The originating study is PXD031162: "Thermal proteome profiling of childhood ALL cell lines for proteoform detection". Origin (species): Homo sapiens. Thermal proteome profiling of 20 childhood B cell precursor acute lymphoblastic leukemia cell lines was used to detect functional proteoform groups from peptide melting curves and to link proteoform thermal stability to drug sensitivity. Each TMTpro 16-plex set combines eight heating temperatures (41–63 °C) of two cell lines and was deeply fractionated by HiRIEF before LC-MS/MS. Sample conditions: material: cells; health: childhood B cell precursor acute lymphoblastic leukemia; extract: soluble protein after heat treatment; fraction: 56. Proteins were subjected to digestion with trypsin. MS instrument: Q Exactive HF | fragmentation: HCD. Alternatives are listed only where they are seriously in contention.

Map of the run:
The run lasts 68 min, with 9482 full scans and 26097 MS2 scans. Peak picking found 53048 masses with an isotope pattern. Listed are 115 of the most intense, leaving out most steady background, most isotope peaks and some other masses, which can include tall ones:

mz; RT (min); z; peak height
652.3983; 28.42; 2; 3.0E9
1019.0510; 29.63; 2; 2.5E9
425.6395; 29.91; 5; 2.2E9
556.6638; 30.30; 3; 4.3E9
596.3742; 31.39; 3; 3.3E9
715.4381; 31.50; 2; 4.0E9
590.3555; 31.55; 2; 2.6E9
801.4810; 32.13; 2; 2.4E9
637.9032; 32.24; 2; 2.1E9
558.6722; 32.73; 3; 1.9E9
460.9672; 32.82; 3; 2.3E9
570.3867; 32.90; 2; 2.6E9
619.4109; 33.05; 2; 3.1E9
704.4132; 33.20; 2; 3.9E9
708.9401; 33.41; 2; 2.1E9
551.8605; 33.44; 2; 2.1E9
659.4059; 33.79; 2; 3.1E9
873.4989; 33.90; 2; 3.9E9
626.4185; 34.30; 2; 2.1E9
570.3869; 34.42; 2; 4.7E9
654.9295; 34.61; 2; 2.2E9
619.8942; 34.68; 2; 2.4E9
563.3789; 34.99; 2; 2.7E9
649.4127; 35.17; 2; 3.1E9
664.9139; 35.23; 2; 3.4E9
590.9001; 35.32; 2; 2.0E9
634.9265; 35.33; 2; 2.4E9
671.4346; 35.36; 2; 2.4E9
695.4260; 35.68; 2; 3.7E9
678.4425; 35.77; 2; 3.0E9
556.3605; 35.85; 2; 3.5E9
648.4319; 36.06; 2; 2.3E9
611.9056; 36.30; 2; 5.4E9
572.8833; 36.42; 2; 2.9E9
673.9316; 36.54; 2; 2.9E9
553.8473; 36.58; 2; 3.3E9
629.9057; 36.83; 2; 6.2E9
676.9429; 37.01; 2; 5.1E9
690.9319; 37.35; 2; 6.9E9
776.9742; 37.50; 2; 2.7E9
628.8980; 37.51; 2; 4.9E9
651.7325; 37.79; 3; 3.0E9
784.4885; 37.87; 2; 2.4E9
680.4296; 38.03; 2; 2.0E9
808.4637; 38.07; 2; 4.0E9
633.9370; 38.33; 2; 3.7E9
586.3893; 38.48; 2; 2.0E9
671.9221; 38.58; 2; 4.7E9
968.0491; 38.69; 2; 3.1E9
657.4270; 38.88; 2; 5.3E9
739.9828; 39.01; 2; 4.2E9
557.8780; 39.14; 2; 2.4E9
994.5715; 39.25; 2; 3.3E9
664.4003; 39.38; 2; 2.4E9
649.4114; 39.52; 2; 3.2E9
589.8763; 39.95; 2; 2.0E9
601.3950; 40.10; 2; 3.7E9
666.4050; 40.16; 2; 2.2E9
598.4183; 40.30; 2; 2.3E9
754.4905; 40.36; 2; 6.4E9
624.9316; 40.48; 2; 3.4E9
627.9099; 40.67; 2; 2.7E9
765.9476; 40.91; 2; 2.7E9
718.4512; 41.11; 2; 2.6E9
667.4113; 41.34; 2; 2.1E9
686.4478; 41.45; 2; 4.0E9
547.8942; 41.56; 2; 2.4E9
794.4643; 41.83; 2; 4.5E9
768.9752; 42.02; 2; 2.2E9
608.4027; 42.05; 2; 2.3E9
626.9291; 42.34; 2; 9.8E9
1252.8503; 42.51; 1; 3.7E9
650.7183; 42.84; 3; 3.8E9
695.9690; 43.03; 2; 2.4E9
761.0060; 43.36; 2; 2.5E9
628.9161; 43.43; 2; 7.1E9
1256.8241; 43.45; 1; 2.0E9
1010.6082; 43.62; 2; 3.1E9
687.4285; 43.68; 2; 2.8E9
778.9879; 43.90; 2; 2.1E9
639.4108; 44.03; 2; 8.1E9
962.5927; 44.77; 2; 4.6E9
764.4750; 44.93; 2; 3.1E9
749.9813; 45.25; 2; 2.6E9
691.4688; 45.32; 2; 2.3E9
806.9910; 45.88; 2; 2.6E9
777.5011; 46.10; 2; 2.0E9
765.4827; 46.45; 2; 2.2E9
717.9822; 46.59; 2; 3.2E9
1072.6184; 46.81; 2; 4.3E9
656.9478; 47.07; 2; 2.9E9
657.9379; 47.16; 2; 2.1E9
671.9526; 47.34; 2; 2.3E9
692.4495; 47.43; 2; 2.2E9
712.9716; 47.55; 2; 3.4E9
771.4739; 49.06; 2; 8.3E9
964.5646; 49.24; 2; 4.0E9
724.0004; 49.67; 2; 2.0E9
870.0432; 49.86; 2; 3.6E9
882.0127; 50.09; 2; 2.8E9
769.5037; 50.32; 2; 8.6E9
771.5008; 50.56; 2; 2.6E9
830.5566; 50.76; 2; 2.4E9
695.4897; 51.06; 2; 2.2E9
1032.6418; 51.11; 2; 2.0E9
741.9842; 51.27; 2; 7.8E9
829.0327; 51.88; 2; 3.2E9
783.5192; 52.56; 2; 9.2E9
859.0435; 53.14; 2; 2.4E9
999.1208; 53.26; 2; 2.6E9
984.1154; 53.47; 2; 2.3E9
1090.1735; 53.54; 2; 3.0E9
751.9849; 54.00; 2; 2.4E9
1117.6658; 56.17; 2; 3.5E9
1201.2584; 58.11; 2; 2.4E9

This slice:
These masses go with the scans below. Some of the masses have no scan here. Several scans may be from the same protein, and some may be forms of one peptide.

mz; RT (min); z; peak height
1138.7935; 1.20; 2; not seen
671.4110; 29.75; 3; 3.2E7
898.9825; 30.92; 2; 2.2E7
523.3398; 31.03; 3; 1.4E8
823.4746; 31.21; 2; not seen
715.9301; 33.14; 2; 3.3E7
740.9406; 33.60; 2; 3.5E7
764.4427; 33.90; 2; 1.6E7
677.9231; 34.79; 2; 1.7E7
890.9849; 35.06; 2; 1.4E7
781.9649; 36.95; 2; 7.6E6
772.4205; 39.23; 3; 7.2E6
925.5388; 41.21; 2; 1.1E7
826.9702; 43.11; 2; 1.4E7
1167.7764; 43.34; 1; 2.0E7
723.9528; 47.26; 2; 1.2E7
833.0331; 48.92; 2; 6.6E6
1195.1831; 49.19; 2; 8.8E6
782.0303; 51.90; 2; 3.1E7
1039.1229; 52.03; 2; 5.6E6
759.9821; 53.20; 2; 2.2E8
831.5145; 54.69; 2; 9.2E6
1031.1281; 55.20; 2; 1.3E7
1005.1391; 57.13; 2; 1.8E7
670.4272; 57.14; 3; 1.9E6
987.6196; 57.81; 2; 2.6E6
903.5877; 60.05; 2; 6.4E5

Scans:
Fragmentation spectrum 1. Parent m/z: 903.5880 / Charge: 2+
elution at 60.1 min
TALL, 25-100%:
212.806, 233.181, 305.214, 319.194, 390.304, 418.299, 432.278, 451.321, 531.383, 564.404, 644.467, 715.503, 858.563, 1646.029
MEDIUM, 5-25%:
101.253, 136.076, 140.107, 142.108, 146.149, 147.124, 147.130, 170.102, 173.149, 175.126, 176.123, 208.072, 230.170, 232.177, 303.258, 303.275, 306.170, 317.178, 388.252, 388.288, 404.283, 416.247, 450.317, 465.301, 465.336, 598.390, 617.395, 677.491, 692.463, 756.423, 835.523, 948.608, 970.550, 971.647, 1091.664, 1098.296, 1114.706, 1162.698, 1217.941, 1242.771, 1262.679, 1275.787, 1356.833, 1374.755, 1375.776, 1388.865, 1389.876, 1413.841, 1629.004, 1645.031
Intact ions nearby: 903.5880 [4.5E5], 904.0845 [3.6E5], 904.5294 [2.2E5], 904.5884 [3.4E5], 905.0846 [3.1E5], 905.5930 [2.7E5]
Peaks accounted for: 451.321 is y1, 564.404 is y2, 692.463 is y3, 835.523 is y4, 948.608 is y5, 1091.664 is y6, 1162.698 is y7, 1275.787 is y8, 1388.865 is y9, 418.299 is b1, 531.383 is b2, 644.467 is b3, 715.503 is b4, 858.563 is b5, 971.647 is b6, 1114.706 is b7, 1242.771 is b8, 390.304 is a1, 305.214 is cleaved tag, 1389.876 is y9 isotope
Sequence: [TMTpro]-ILLAE[Methyl]LE[Methyl]QLK[TMTpro] - very likely, 90%
From: Vimentin (VIM, P08670)

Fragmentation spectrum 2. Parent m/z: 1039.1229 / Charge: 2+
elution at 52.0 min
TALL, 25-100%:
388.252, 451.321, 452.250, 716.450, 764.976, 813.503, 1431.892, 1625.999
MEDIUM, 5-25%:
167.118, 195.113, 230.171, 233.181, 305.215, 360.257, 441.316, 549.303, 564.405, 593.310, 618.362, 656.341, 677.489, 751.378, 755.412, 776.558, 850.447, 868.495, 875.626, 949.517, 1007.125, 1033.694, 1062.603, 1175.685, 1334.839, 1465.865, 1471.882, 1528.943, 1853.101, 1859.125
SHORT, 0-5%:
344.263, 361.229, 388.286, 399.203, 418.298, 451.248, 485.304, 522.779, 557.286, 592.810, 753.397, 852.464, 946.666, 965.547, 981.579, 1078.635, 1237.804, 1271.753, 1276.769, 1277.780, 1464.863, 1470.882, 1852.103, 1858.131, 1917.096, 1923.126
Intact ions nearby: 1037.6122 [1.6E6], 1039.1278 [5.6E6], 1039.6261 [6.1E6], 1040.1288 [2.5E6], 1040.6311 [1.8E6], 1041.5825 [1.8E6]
Peaks accounted for: 451.321 is y1, 564.405 is y2, 677.489 is y3, 776.558 is y4, 875.626 is y5, 946.666 is y6, 1033.694 is y7, 1334.839 is y10, 1431.892 is y11, 716.450 is y11^2+, 1528.943 is y12, 764.976 is y12^2+, 1625.999 is y13, 813.503 is y13^2+, 452.250 is b1, 549.303 is b2, 485.304 is b2-CH4SO, 618.362 is a3, 1007.125 is prec-CH4SO^2+, 167.118 is int. PP-CO, 195.113 is int. PP, 399.203 is int. PPGF, 593.310 is int. PPPPGF, 305.215 is cleaved tag
Sequence: [TMTpro]-M[Oxidation]PPPPGFSAVVLLK[TMTpro] - near certain, 99%
From: E3 ubiquitin-protein ligase ZNF598 (ZNF598, Q86UK7)

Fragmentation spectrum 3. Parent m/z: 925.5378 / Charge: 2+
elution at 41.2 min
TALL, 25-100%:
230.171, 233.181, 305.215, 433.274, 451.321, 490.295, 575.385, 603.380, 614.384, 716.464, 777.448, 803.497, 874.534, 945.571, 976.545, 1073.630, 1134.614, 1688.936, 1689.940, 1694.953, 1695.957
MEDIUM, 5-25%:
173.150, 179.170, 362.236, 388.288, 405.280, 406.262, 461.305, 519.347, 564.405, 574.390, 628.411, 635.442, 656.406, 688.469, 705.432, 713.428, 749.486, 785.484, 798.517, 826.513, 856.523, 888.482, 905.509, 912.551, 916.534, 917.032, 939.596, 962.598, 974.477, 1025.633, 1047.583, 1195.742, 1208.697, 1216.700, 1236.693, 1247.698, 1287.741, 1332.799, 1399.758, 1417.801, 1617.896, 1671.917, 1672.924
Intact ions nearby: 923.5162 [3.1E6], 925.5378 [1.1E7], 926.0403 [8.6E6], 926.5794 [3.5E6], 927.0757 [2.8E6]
Peaks accounted for: 451.321 is y1, 614.384 is y2, 777.448 is y3, 905.509 is y4, 976.545 is y5, 1047.583 is y6, 1134.614 is y7, 1247.698 is y8, 1417.801 is y10, 433.274 is b1, 490.295 is b2, 603.380 is b3, 716.464 is b4, 803.497 is b5, 874.534 is b6, 945.571 is b7, 1073.630 is b8, 1236.693 is b9, 1399.758 is b10, 888.482 is y4-NH3, 785.484 is b5-H2O, 856.523 is b6-H2O, 405.280 is a1, 575.385 is a3, 688.469 is a4, 1208.697 is a9, 916.534 is prec-H2O^2+, 917.032 is prec-NH3^2+, 305.215 is cleaved tag
Sequence: [TMTpro]-QGLISAAQYYK[TMTpro] - near certain, 99%
From: E3 ubiquitin-protein ligase ZNF598 (ZNF598, Q86UK7)
Looks chimeric with: [TMTpro]-TIHGLIYNALK[TMTpro] [z=2] - 519.347 is b2, 564.405 is y2, 635.442 is y3, 656.406 is b3, 713.428 is b4, 749.486 is y4, 826.513 is b5, 912.551 is y5, 939.596 is b6, 1025.633 is y6, 1195.742 is y8, 1216.700 is b8, 1287.741 is b9, 1332.799 is y9

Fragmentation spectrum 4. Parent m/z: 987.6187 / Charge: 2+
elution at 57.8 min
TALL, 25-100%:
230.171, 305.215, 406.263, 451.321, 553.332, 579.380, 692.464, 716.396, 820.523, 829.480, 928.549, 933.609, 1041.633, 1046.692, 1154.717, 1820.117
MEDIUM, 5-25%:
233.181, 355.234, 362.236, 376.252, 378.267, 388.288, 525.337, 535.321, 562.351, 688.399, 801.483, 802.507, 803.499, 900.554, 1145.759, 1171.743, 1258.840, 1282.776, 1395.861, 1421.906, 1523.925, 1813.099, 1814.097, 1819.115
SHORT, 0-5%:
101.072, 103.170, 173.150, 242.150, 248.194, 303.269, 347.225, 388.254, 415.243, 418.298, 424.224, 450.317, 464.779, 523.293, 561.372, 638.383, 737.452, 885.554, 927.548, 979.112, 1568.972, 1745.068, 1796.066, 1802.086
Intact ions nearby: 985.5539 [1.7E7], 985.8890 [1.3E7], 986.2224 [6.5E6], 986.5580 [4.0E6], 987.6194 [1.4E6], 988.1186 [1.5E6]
Peaks accounted for: 451.321 is y1, 579.380 is y2, 692.464 is y3, 820.523 is y4, 933.609 is y5, 1046.692 is y6, 1145.759 is y7, 1258.840 is y8, 1421.906 is y9, 1568.972 is y10, 406.263 is b1, 553.332 is b2, 716.396 is b3, 829.480 is b4, 928.549 is b5, 1041.633 is b6, 1154.717 is b7, 1282.776 is b8, 1395.861 is b9, 1523.925 is b10, 561.372 is y2-H2O, 562.351 is y2-NH3, 802.507 is y4-H2O, 803.499 is y4-NH3, 535.321 is b2-H2O, 378.267 is a1, 525.337 is a2, 688.399 is a3, 801.483 is a4, 900.554 is a5, 979.112 is prec-NH3^2+, 242.150 is int. LQ, 355.234 is int. LLQ, 424.224 is int. FYL, 523.293 is int. FYLV, 101.072 is imm. Q, 305.215 is cleaved tag
Sequence: [TMTpro]-TFYLVLLQLQK[TMTpro] - near certain, 99%
From: Charged multivesicular body protein 7 (CHMP7, Q8WUX9)

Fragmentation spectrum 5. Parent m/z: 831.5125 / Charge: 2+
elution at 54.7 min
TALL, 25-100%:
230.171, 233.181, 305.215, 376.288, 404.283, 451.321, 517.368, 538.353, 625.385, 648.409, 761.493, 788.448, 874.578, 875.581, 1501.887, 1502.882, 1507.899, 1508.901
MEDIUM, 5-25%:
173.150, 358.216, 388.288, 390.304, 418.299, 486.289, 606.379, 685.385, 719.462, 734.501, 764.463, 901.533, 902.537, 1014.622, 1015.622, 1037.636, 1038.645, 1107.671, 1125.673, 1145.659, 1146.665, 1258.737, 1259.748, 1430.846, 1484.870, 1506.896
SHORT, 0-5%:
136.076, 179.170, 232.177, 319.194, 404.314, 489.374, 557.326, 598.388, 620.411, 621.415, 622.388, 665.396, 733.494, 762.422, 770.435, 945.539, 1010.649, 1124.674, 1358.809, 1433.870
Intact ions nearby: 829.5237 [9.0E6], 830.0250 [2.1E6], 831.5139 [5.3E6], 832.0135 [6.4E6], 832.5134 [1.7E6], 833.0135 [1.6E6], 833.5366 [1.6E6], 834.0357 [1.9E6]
Peaks accounted for: 451.321 is y1, 538.353 is y2, 625.385 is y3, 788.448 is y4, 901.533 is y5, 1014.622 is y6, 1145.659 is y7, 1258.737 is y8, 404.283 is b1, 517.368 is b2, 648.409 is b3, 761.493 is b4, 874.578 is b5, 1037.636 is b6, 1124.674 is b7, 770.435 is y4-H2O, 376.288 is a1, 489.374 is a2, 620.411 is a3, 733.494 is a4, 358.216 is int. LML, 136.076 is imm. Y, 305.215 is cleaved tag
Sequence: [TMTpro]-VLMLLYSSK[TMTpro] - near certain, 99%
From: Mediator of RNA polymerase II transcription subunit 25 (MED25, Q71SY5) (or a close relative)

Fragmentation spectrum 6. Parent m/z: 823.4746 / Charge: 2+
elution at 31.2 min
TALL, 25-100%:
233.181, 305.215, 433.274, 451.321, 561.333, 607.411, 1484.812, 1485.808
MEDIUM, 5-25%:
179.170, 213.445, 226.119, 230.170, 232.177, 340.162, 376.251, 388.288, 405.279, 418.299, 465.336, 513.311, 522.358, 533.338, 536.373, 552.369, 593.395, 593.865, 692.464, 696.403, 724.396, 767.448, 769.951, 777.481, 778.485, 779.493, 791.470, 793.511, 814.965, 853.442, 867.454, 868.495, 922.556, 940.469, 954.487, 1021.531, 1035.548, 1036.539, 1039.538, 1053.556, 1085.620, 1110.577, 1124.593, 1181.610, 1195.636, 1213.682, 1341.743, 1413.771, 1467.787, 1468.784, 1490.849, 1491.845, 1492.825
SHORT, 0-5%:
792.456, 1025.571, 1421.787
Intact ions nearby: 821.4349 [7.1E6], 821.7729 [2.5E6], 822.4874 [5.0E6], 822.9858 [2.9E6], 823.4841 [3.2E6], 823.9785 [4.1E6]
Peaks accounted for: 451.321 is y1, 522.358 is y2, 593.395 is y3, 692.464 is y4, 779.493 is y5, 922.556 is y6, 1085.620 is y7, 1213.682 is y8, 433.274 is b1, 561.333 is b2, 724.396 is b3, 867.454 is b4, 954.487 is b5, 1053.556 is b6, 1124.593 is b7, 1195.636 is b8, 1035.548 is b6-H2O, 405.279 is a1, 533.338 is a2, 696.403 is a3, 814.965 is prec-NH3^2+, 305.215 is cleaved tag
Sequence: [TMTpro]-QQYE[Methyl]SVAAK[TMTpro] - very likely, 90%
From: Vimentin (VIM, P08670)

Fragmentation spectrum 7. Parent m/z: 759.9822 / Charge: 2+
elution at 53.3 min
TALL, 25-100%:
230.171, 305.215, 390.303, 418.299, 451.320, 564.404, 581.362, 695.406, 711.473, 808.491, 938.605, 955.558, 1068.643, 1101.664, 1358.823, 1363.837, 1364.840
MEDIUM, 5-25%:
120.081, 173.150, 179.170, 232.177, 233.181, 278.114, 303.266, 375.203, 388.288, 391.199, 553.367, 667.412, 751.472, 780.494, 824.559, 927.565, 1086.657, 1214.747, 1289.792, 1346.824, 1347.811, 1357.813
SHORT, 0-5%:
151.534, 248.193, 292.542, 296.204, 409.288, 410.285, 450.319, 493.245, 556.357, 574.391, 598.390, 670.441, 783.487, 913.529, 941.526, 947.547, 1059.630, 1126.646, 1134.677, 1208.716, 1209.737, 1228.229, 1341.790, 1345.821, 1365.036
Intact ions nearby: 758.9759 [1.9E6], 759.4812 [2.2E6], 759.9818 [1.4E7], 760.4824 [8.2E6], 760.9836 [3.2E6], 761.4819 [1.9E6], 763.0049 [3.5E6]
Peaks accounted for: 451.320 is y1, 564.404 is y2, 711.473 is y3, 824.559 is y4, 938.605 is y5, 1101.664 is y6, 418.299 is b1, 581.362 is b2, 695.406 is b3, 808.491 is b4, 955.558 is b5, 1068.643 is b6, 390.303 is a1, 553.367 is a2, 667.412 is a3, 780.494 is a4, 927.565 is a5, 751.472 is prec-NH3^2+, 278.114 is int. YN, 375.203 is int. NLF, 391.199 is int. YNL, 120.081 is imm. F, 305.215 is cleaved tag
Sequence: [TMTpro]-LYNLFLK[TMTpro] - near certain, 99%
From: Succinate--CoA ligase [GDP-forming] subunit beta, mitochondrial (SUCLG2, Q96I99)

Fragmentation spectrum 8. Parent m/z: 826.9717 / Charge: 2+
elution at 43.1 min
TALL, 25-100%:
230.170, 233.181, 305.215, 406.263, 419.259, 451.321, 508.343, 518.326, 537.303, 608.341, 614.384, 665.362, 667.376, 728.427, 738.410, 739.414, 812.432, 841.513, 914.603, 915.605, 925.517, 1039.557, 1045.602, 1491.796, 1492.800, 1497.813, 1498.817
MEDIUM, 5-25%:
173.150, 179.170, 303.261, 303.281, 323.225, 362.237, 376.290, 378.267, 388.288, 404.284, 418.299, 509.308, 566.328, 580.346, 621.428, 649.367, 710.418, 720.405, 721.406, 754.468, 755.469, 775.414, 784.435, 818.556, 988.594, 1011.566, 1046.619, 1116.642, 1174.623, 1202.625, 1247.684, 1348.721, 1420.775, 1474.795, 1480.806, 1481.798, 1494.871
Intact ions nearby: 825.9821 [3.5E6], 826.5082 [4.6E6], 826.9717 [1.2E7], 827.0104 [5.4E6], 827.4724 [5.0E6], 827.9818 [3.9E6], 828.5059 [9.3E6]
Peaks accounted for: 451.321 is y1, 614.384 is y2, 728.427 is y3, 841.513 is y4, 1045.602 is y6, 1116.642 is y7, 1247.684 is y8, 406.263 is b1, 537.303 is b2, 608.341 is b3, 665.362 is b4, 812.432 is b5, 925.517 is b6, 1039.557 is b7, 1202.625 is b8, 710.418 is y3-H2O, 378.267 is a1, 509.308 is a2, 580.346 is a3, 784.435 is a5, 1011.566 is a7, 1174.623 is a8, 305.215 is cleaved tag
Sequence: [TMTpro]-TMAGFINYK[TMTpro] - near certain, 99%
From: Trafficking protein particle complex subunit 11 (TRAPPC11, Q7Z392)

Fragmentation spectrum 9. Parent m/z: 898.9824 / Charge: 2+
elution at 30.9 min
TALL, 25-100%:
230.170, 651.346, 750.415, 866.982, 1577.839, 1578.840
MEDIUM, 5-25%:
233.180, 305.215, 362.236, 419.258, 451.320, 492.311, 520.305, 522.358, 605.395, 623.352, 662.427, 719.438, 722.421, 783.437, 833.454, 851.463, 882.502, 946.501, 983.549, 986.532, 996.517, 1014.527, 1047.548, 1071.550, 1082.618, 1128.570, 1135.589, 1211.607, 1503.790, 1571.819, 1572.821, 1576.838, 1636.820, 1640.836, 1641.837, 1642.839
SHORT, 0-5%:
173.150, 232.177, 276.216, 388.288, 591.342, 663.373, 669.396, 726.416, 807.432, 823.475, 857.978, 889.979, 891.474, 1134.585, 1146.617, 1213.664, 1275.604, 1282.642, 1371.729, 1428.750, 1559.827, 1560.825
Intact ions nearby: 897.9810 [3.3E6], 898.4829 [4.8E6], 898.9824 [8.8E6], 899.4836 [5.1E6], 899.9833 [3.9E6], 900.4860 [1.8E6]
Peaks accounted for: 451.320 is y1, 522.358 is y2, 669.396 is y3, 726.416 is y4, 783.437 is y5, 946.501 is y6, 1047.548 is y7, 1146.617 is y8, 362.236 is b1, 419.258 is b2, 520.305 is b3, 651.346 is b4, 750.415 is b5, 851.463 is b6, 1014.527 is b7, 1071.550 is b8, 1128.570 is b9, 1275.604 is b10, 605.395 is y3-CH4SO, 719.438 is y5-CH4SO, 882.502 is y6-CH4SO, 983.549 is y7-CH4SO, 1082.618 is y8-CH4SO, 1213.664 is y9-CH4SO, 1371.729 is y11-CH4SO, 833.454 is b6-H2O, 996.517 is b7-H2O, 1211.607 is b10-CH4SO, 1282.642 is b11-CH4SO, 492.311 is a3, 623.352 is a4, 722.421 is a5, 986.532 is a7, 866.982 is prec-CH4SO^2+, 889.979 is prec-H2O^2+, 305.215 is cleaved tag
Sequence: [TMTpro]-GGTMVTYGGM[Oxidation]AK[TMTpro] - near certain, 99%
From: Enoyl-[acyl-carrier-protein] reductase, mitochondrial (MECR, Q9BV79)

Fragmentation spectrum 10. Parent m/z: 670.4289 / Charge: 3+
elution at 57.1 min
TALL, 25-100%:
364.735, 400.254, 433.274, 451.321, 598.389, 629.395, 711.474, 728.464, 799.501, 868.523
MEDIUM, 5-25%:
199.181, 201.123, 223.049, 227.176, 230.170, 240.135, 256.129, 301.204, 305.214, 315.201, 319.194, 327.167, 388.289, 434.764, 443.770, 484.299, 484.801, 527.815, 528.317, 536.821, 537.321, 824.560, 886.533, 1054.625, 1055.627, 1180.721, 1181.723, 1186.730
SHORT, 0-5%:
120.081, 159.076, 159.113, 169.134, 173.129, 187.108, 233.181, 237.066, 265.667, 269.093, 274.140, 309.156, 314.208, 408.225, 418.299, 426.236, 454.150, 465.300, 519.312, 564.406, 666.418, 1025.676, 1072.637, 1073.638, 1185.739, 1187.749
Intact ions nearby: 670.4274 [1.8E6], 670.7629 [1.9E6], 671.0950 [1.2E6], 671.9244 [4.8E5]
Peaks accounted for: 451.321 is y1, 598.389 is y2, 711.474 is y3, 824.560 is y4, 433.274 is b1, 629.395 is b3, 728.464 is b4, 799.501 is b5, 886.533 is b6, 1072.637 is b8, 868.523 is b6-H2O, 1054.625 is b8-H2O, 159.076 is int. AS, 159.113 is int. SV-CO, 173.129 is int. SL-CO, 187.108 is int. SV, 199.181 is int. LL-CO, 201.123 is int. SL, 227.176 is int. LL, 256.129 is int. SVS-H2O, 274.140 is int. SVS, 314.208 is int. SLL, 120.081 is imm. F, 305.214 is cleaved tag, 1055.627 is b8-H2O isotope, 1073.638 is b8 isotope
Sequence: [TMTpro]-QPVVASVSLLIFK[TMTpro] - near certain, 99%
From: Enoyl-[acyl-carrier-protein] reductase, mitochondrial (MECR, Q9BV79)

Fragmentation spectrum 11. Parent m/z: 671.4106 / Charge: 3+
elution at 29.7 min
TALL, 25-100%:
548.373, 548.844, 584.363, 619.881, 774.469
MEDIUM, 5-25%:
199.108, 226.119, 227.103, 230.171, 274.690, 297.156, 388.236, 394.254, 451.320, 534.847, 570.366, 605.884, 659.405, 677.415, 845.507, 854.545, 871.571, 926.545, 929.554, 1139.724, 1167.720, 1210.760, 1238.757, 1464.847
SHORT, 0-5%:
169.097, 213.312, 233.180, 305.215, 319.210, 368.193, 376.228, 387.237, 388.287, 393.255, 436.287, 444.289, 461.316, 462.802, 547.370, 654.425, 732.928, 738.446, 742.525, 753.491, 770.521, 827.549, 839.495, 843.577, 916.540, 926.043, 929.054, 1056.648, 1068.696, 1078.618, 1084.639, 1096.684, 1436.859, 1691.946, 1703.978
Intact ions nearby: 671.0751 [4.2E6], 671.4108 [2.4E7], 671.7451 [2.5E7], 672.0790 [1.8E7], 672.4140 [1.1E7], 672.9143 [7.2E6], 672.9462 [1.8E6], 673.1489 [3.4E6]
Peaks accounted for: 451.320 is y1, 548.373 is y2, 274.690 is y2^2+, 677.415 is y3, 774.469 is y4, 845.507 is y5, 916.540 is y6, 461.316 is b1, 770.521 is b4, 871.571 is b5, 436.287 is b5^2+, 1096.684 is b7, 548.844 is b7^2+, 1167.720 is b8, 584.363 is b8^2+, 1238.757 is b9, 619.881 is b9^2+, 1464.847 is b11, 732.928 is b11^2+, 659.405 is y3-H2O, 654.425 is b3-NH3, 753.491 is b4-NH3, 854.545 is b5-NH3, 742.525 is a4, 843.577 is a5, 1139.724 is a8, 1210.760 is a9, 1436.859 is a11, 169.097 is int. AP, 199.108 is int. TP, 226.119 is int. PQ, 227.103 is int. PE, 297.156 is int. PQA, 368.193 is int. PQAA, 305.215 is cleaved tag
Sequence: [TMTpro]-RPLVTPQAAPEPK[TMTpro] - near certain, 99%
From: Zinc fingers and homeoboxes protein 2 (ZHX2, Q9Y6X8)

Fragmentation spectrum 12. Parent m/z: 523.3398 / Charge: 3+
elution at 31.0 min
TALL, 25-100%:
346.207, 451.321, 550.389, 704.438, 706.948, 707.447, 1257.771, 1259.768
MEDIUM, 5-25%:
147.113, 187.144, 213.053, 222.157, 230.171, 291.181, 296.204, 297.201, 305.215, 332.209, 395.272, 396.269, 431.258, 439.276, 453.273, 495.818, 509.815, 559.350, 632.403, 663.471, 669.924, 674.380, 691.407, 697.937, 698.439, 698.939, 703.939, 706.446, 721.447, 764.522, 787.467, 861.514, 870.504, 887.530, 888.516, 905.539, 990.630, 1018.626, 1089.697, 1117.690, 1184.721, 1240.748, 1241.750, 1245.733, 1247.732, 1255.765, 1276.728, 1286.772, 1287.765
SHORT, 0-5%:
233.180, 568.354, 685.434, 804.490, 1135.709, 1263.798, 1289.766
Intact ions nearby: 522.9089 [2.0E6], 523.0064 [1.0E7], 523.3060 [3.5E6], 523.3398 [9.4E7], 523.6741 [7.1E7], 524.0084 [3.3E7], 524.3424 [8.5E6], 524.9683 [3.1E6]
Peaks accounted for: -
Sequence: unassigned

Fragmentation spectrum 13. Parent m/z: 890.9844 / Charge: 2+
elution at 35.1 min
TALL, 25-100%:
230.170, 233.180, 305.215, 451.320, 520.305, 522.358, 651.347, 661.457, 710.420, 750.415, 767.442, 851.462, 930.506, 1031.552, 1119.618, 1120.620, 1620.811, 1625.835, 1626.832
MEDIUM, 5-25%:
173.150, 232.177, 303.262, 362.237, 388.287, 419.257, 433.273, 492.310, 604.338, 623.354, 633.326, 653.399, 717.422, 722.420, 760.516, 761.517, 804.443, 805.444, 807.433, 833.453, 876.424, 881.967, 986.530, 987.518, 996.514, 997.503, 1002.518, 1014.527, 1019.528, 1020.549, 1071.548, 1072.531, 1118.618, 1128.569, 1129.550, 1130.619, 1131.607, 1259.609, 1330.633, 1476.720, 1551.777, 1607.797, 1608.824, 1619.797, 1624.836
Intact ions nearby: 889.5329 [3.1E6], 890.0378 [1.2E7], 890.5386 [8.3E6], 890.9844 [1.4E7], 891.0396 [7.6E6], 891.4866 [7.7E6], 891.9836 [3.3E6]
Compared with scan 9, the neutral mass is about 16.00 Da lighter. The peaks in common include scan 9's b4, b5, b6, b7, b8, b9, y1 and y2. Moved by the same mass: scan 9's b10 to 1259.609, y3 to 653.399, y4 to 710.420, y5 to 767.442, y6 to 930.506.
Peaks accounted for: 451.320 is y1, 522.358 is y2, 653.399 is y3, 710.420 is y4, 767.442 is y5, 930.506 is y6, 1031.552 is y7, 1130.619 is y8, 362.237 is b1, 419.257 is b2, 520.305 is b3, 651.347 is b4, 750.415 is b5, 851.462 is b6, 1014.527 is b7, 1071.548 is b8, 1128.569 is b9, 1259.609 is b10, 833.453 is b6-H2O, 996.514 is b7-H2O, 492.310 is a3, 623.354 is a4, 722.420 is a5, 986.530 is a7, 305.215 is cleaved tag
Sequence: [TMTpro]-GGTMVTYGGMAK[TMTpro] - near certain, 99%
From: Enoyl-[acyl-carrier-protein] reductase, mitochondrial (MECR, Q9BV79)

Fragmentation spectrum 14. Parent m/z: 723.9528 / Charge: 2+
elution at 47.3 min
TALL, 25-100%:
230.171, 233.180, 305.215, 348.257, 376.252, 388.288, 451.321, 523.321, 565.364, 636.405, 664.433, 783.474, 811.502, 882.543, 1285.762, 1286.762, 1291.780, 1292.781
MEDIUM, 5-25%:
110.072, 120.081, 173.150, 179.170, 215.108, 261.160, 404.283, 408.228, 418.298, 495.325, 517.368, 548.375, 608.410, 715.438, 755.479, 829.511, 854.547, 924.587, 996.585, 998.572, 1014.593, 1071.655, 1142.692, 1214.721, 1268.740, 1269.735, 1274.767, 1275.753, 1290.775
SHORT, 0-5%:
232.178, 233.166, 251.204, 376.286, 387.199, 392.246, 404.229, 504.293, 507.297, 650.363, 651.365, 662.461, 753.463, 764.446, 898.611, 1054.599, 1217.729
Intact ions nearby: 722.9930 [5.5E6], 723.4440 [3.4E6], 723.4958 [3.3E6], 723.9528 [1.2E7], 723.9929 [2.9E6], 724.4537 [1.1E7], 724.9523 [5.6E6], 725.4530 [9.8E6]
Peaks accounted for: 451.321 is y1, 565.364 is y2, 664.433 is y3, 811.502 is y4, 924.587 is y5, 1071.655 is y6, 376.252 is b1, 523.321 is b2, 636.405 is b3, 783.474 is b4, 882.543 is b5, 996.585 is b6, 348.257 is a1, 495.325 is a2, 608.410 is a3, 755.479 is a4, 854.547 is a5, 715.438 is prec-NH3^2+, 233.166 is int. FL-CO, 261.160 is int. FL, 408.228 is int. FLF, 507.297 is int. FLFV, 120.081 is imm. F, 305.215 is cleaved tag
Sequence: [TMTpro]-AFLFVNK[TMTpro] - near certain, 99%
From: Spartin (SPART, Q8N0X7)

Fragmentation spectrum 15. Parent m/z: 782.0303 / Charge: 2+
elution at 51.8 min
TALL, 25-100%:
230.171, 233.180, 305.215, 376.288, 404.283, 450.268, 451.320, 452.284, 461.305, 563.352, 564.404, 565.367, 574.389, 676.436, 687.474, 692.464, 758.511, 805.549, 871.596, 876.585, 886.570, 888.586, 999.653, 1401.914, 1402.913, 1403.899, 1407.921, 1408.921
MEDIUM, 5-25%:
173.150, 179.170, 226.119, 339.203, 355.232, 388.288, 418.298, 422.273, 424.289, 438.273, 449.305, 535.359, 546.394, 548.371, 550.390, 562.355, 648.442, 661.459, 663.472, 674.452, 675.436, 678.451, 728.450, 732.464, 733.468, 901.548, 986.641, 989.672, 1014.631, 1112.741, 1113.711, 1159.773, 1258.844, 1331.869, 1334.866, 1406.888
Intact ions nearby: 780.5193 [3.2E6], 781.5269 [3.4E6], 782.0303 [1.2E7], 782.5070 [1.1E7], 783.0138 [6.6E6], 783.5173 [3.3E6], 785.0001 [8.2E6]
Peaks accounted for: 451.320 is y1, 564.404 is y2, 692.464 is y3, 805.549 is y4, 876.585 is y5, 989.672 is y6, 1159.773 is y8, 404.283 is b1, 461.305 is b2, 574.389 is b3, 687.474 is b4, 758.511 is b5, 871.596 is b6, 999.653 is b7, 1112.741 is b8, 674.452 is y3-H2O, 675.436 is y3-NH3, 376.288 is a1, 546.394 is a3, 355.232 is int. IQL, 305.215 is cleaved tag
Sequence: [TMTpro]-VGILAIQLK[TMTpro] - near certain, 99%
From: Trafficking protein particle complex subunit 11 (TRAPPC11, Q7Z392)

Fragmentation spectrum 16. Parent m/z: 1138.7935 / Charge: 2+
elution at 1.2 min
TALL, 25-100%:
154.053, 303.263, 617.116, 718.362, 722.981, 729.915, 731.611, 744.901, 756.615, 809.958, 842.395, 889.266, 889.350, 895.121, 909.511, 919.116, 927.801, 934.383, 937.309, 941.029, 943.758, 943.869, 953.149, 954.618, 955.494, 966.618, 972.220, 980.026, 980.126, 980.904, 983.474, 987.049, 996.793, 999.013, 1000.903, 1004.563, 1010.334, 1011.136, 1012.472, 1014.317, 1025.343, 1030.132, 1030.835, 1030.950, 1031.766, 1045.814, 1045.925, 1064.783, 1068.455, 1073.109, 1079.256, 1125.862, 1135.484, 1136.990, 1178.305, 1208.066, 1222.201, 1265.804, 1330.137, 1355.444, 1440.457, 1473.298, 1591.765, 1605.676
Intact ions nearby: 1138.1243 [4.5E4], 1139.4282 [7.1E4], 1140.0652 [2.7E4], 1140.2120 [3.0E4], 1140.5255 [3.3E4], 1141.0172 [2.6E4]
Peaks accounted for: -
Sequence: not identified

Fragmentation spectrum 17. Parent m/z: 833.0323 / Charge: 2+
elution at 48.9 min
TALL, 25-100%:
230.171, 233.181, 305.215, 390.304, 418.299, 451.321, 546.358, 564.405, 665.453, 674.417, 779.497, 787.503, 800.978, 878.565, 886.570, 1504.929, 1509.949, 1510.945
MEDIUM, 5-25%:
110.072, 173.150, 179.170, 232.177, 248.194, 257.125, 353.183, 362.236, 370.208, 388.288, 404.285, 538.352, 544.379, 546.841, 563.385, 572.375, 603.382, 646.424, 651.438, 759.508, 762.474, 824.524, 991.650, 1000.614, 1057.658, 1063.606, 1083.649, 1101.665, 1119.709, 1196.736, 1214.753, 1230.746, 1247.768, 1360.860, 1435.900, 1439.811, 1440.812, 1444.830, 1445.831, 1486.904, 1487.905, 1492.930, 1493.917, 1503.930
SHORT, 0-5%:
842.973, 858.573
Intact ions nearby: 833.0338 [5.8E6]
Peaks accounted for: 451.321 is y1, 564.405 is y2, 665.453 is y3, 779.497 is y4, 878.565 is y5, 991.650 is y6, 1119.709 is y7, 1247.768 is y8, 418.299 is b1, 546.358 is b2, 674.417 is b3, 787.503 is b4, 886.570 is b5, 1000.614 is b6, 1101.665 is b7, 1214.753 is b8, 762.474 is y4-NH3, 1230.746 is y8-NH3, 1083.649 is b7-H2O, 1196.736 is b8-H2O, 390.304 is a1, 646.424 is a3, 759.508 is a4, 858.573 is a5, 824.524 is prec-NH3^2+, 257.125 is int. QQ, 370.208 is int. QQL, 305.215 is cleaved tag
Sequence: [TMTpro]-IQQLVNTLK[TMTpro] - near certain, 99%
From: Disco-interacting protein 2 homolog C (DIP2C, Q9Y2E4)

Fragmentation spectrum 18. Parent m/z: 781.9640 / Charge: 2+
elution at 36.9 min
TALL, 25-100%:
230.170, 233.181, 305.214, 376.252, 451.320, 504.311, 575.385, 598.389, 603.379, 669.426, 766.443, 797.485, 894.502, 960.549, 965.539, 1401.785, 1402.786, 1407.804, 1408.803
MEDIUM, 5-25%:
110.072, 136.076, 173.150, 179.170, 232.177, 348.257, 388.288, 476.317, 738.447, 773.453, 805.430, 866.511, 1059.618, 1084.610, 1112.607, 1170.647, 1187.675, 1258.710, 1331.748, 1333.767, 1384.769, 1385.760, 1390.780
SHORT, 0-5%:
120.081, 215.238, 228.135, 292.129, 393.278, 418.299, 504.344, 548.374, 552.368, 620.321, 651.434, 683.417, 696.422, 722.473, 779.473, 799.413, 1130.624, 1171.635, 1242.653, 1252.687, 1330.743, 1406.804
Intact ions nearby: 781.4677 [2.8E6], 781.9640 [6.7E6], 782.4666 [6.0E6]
Peaks accounted for: 451.320 is y1, 598.389 is y2, 669.426 is y3, 797.485 is y4, 960.549 is y5, 1059.618 is y6, 1187.675 is y7, 376.252 is b1, 504.311 is b2, 603.379 is b3, 766.443 is b4, 894.502 is b5, 965.539 is b6, 1112.607 is b7, 779.473 is y4-H2O, 1170.647 is y7-NH3, 348.257 is a1, 476.317 is a2, 575.385 is a3, 738.447 is a4, 866.511 is a5, 1084.610 is a7, 773.453 is prec-NH3^2+, 228.135 is int. QV, 292.129 is int. YQ, 120.081 is imm. F, 136.076 is imm. Y, 305.214 is cleaved tag
Sequence: [TMTpro]-AQVYQAFK[TMTpro] - near certain, 99%
From: Succinate--CoA ligase [GDP-forming] subunit beta, mitochondrial (SUCLG2, Q96I99)

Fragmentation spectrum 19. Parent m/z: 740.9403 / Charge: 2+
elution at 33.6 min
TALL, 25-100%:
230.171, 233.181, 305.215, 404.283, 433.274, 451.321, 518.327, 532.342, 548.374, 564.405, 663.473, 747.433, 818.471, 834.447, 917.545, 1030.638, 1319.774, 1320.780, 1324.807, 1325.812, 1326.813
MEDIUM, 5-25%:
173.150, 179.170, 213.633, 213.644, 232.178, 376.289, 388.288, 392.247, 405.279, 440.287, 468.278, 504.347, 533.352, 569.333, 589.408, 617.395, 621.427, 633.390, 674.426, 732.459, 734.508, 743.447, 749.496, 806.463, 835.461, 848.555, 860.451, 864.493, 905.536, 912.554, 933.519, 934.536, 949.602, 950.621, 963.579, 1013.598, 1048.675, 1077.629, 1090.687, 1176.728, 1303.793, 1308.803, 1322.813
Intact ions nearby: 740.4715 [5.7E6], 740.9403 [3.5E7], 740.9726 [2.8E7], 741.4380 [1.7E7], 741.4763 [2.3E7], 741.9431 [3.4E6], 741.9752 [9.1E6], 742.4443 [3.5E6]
Peaks accounted for: 451.321 is y1, 564.405 is y2, 621.427 is y3, 749.496 is y4, 912.554 is y5, 1013.598 is y6, 468.278 is b1, 569.333 is b2, 860.451 is b4, 732.459 is y4-NH3, 440.287 is a1, 305.215 is cleaved tag
Sequence: [TMTpro]-YTYQGLK[TMTpro] - near certain, 99%
From: Signal transducer and activator of transcription 2 (STAT2, P52630)

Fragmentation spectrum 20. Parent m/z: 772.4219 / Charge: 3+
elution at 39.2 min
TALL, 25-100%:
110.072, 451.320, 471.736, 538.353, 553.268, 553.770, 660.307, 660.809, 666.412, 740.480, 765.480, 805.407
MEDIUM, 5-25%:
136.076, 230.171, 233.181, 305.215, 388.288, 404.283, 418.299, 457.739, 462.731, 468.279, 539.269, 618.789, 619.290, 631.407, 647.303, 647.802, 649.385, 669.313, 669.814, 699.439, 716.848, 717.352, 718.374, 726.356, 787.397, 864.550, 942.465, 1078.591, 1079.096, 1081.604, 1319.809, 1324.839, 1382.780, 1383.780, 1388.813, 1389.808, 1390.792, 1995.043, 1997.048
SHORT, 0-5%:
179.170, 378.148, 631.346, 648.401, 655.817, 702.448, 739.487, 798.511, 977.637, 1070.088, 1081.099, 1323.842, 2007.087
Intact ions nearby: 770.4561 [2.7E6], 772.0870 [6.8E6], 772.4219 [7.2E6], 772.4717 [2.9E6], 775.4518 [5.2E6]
Peaks accounted for: 451.320 is y1, 538.353 is y2, 666.412 is y3, 765.480 is y4, 864.550 is y5, 977.637 is y6, 468.279 is b1, 631.346 is b2, 718.374 is b3, 805.407 is b4, 942.465 is b5, 471.736 is b5^2+, 553.268 is b6^2+, 618.789 is b7^2+, 669.313 is b8^2+, 648.401 is y3-H2O, 649.385 is y3-NH3, 787.397 is b4-H2O, 462.731 is b5-H2O^2+, 660.307 is b8-H2O^2+, 716.848 is b9-H2O^2+, 110.072 is imm. H, 136.076 is imm. Y, 305.215 is cleaved tag, 553.770 is b6^2+ isotope, 619.290 is b7^2+ isotope, 660.809 is b8-H2O^2+ isotope, 669.814 is b8^2+ isotope, 717.352 is b9-H2O^2+ isotope
Sequence: [TMTpro]-YYSSHYMTLVVQSK[TMTpro] at M+1 - near certain, 99%
From: Nardilysin (NRDC, O43847)

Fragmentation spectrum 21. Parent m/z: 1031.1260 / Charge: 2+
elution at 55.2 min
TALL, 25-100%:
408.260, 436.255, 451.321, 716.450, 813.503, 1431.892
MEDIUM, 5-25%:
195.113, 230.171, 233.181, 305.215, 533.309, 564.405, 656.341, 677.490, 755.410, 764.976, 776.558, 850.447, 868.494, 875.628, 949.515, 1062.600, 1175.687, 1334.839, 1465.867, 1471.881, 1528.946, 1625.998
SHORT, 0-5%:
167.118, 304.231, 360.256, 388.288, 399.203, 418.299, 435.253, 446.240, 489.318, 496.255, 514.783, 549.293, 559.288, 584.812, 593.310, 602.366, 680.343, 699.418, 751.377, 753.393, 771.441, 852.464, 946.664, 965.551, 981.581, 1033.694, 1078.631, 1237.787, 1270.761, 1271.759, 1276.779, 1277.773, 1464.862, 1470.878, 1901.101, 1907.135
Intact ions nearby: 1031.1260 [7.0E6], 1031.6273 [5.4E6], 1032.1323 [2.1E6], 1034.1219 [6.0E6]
Compared with scan 2, the neutral mass is about 15.99 Da lighter. Shared peaks include that scan's y7, y10, y11, y11^2+, y12, y12^2+, y13 and y13^2+. Shifted by that mass: scan 2's b1 to 436.255, b2 to 533.309.
Peaks accounted for: 451.321 is y1, 564.405 is y2, 677.490 is y3, 776.558 is y4, 875.628 is y5, 946.664 is y6, 1033.694 is y7, 1237.787 is y9, 1334.839 is y10, 1431.892 is y11, 716.450 is y11^2+, 1528.946 is y12, 764.976 is y12^2+, 1625.998 is y13, 813.503 is y13^2+, 436.255 is b1, 533.309 is b2, 408.260 is a1, 602.366 is a3, 167.118 is int. PP-CO, 195.113 is int. PP, 399.203 is int. PPGF, 446.240 is int. PPPPG, 496.255 is int. PPPGF, 559.288 is int. PGFSAV, 593.310 is int. PPPPGF, 305.215 is cleaved tag
Sequence: [TMTpro]-MPPPPGFSAVVLLK[TMTpro] - near certain, 99%
From: E3 ubiquitin-protein ligase ZNF598 (ZNF598, Q86UK7)

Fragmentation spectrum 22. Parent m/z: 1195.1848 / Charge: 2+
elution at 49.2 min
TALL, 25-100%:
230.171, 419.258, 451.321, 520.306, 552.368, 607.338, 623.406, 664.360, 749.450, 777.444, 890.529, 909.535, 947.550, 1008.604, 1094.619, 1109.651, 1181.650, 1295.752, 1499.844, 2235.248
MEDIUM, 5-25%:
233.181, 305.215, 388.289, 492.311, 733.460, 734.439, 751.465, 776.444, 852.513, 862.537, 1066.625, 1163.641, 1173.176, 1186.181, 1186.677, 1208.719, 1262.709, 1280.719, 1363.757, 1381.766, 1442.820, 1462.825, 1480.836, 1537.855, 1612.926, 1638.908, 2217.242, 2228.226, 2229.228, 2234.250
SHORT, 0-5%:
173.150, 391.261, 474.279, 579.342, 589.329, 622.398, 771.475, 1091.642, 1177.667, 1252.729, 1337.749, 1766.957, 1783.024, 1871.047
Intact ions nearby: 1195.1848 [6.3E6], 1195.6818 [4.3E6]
Peaks accounted for: 451.321 is y1, 552.368 is y2, 623.406 is y3, 751.465 is y4, 852.513 is y5, 909.535 is y6, 1008.604 is y7, 1109.651 is y8, 1208.719 is y9, 1295.752 is y10, 1442.820 is y11, 1499.844 is y12, 1612.926 is y13, 1783.024 is y15, 419.258 is b1, 520.306 is b2, 607.338 is b3, 664.360 is b4, 777.444 is b5, 890.529 is b6, 947.550 is b7, 1094.619 is b8, 1181.650 is b9, 1280.719 is b10, 1381.766 is b11, 1480.836 is b12, 1537.855 is b13, 1638.908 is b14, 1766.957 is b15, 733.460 is y4-H2O, 734.439 is y4-NH3, 1091.642 is y8-H2O, 589.329 is b3-H2O, 1163.641 is b9-H2O, 1262.709 is b10-H2O, 1363.757 is b11-H2O, 1462.825 is b12-H2O, 391.261 is a1, 492.311 is a2, 579.342 is a3, 749.450 is a5, 862.537 is a6, 1066.625 is a8, 1252.729 is a10, 1186.181 is prec-H2O^2+, 1186.677 is prec-NH3^2+, 305.215 is cleaved tag
Sequence: [TMTpro]-NTSGILGFSVTVGTQATK[TMTpro] - near certain, 99%
From: Nardilysin (NRDC, O43847)

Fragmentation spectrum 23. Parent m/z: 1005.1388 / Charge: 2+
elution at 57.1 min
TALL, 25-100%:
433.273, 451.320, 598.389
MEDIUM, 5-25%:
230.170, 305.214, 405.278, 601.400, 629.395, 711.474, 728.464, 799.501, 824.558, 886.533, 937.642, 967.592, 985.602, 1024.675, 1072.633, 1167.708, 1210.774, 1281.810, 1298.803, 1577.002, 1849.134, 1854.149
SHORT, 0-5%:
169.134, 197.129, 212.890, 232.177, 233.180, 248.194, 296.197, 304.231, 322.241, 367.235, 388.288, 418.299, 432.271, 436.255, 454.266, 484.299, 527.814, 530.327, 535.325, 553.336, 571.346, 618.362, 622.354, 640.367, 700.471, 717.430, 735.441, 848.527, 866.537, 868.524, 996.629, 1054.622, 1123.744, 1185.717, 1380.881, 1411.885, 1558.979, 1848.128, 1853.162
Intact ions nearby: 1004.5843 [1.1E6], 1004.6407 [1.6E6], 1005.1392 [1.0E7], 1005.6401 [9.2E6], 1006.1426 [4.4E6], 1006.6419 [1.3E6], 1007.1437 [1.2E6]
The same neutral mass as scan 10, in a different charge state and at about the same time. Recurring here: that scan's b4, b5, b6, b8, y1, y2, y3 and y4.
Peaks accounted for: 451.320 is y1, 598.389 is y2, 711.474 is y3, 824.558 is y4, 937.642 is y5, 1024.675 is y6, 1123.744 is y7, 1210.774 is y8, 1281.810 is y9, 1380.881 is y10, 1577.002 is y12, 433.273 is b1, 530.327 is b2, 629.395 is b3, 728.464 is b4, 799.501 is b5, 886.533 is b6, 985.602 is b7, 1072.633 is b8, 1185.717 is b9, 1298.803 is b10, 1411.885 is b11, 868.524 is b6-H2O, 967.592 is b7-H2O, 1054.622 is b8-H2O, 1167.708 is b9-H2O, 405.278 is a1, 601.400 is a3, 700.471 is a4, 996.629 is prec-NH3^2+, 169.134 is int. PV-CO, 197.129 is int. PV, 296.197 is int. PVV, 367.235 is int. PVVA, 454.266 is int. PVVAS, 553.336 is int. PVVASV, 305.214 is cleaved tag
Sequence: [TMTpro]-QPVVASVSLLIFK[TMTpro] - near certain, 99%
From: Enoyl-[acyl-carrier-protein] reductase, mitochondrial (MECR, Q9BV79)

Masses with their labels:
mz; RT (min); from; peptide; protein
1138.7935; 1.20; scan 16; unlabelled; -
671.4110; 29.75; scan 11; [TMTpro]-RPLVTPQAAPEPK[TMTpro]; ZHX2
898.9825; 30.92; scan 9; [TMTpro]-GGTMVTYGGM[Oxidation]AK[TMTpro]; MECR
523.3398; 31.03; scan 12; unlabelled; -
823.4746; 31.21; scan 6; [TMTpro]-QQYE[Methyl]SVAAK[TMTpro]; VIM
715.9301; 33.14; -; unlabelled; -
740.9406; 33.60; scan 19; [TMTpro]-YTYQGLK[TMTpro]; STAT2
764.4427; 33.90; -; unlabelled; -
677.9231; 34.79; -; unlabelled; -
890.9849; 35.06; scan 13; [TMTpro]-GGTMVTYGGMAK[TMTpro]; MECR
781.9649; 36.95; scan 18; [TMTpro]-AQVYQAFK[TMTpro]; SUCLG2
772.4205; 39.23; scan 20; [TMTpro]-YYSSHYMTLVVQSK[TMTpro] at M+1; NRDC
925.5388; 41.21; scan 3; [TMTpro]-QGLISAAQYYK[TMTpro]; ZNF598
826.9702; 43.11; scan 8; [TMTpro]-TMAGFINYK[TMTpro]; TRAPPC11
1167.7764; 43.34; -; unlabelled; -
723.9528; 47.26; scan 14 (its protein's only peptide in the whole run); [TMTpro]-AFLFVNK[TMTpro]; SPART (rests on one peptide)
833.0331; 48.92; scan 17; [TMTpro]-IQQLVNTLK[TMTpro]; DIP2C
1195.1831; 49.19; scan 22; [TMTpro]-NTSGILGFSVTVGTQATK[TMTpro]; NRDC
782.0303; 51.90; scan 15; [TMTpro]-VGILAIQLK[TMTpro]; TRAPPC11
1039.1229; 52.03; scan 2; [TMTpro]-M[Oxidation]PPPPGFSAVVLLK[TMTpro]; ZNF598
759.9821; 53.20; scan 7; [TMTpro]-LYNLFLK[TMTpro]; SUCLG2
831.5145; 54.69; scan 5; [TMTpro]-VLMLLYSSK[TMTpro]; MED25 (or a close relative)
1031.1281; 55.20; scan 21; [TMTpro]-MPPPPGFSAVVLLK[TMTpro]; ZNF598
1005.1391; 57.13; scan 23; [TMTpro]-QPVVASVSLLIFK[TMTpro]; MECR
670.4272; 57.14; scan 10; [TMTpro]-QPVVASVSLLIFK[TMTpro]; MECR
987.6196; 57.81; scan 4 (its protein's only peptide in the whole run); [TMTpro]-TFYLVLLQLQK[TMTpro]; CHMP7 (rests on one peptide)
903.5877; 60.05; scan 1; [TMTpro]-ILLAE[Methyl]LE[Methyl]QLK[TMTpro]; VIM

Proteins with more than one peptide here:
- Scans 1 and 6: 2 peptides of Vimentin (VIM, P08670). These scans cover residues 130-139 and 274-282 of its 466 residues.
- Scans 2, 3 and 21: 2 peptides of E3 ubiquitin-protein ligase ZNF598 (ZNF598, Q86UK7). These scans cover residues 680-693 and 787-797 of its 904 residues.
- Scans 7 and 18: 2 peptides of Succinate--CoA ligase [GDP-forming] subunit beta, mitochondrial (SUCLG2, Q96I99). These scans cover residues 228-234 and 340-347 of its 432 residues.
- Scans 8 and 15: 2 peptides of Trafficking protein particle complex subunit 11 (TRAPPC11, Q7Z392). These scans cover residues 269-277 and 414-422 of its 1133 residues.
- Scans 9, 10, 13 and 23: 2 peptides of Enoyl-[acyl-carrier-protein] reductase, mitochondrial (MECR, Q9BV79). These scans cover residues 279-303 of its 373 residues.
- Scans 20 and 22: 2 peptides of Nardilysin (NRDC, O43847). These scans cover residues 373-386 and 968-985 of its 1151 residues.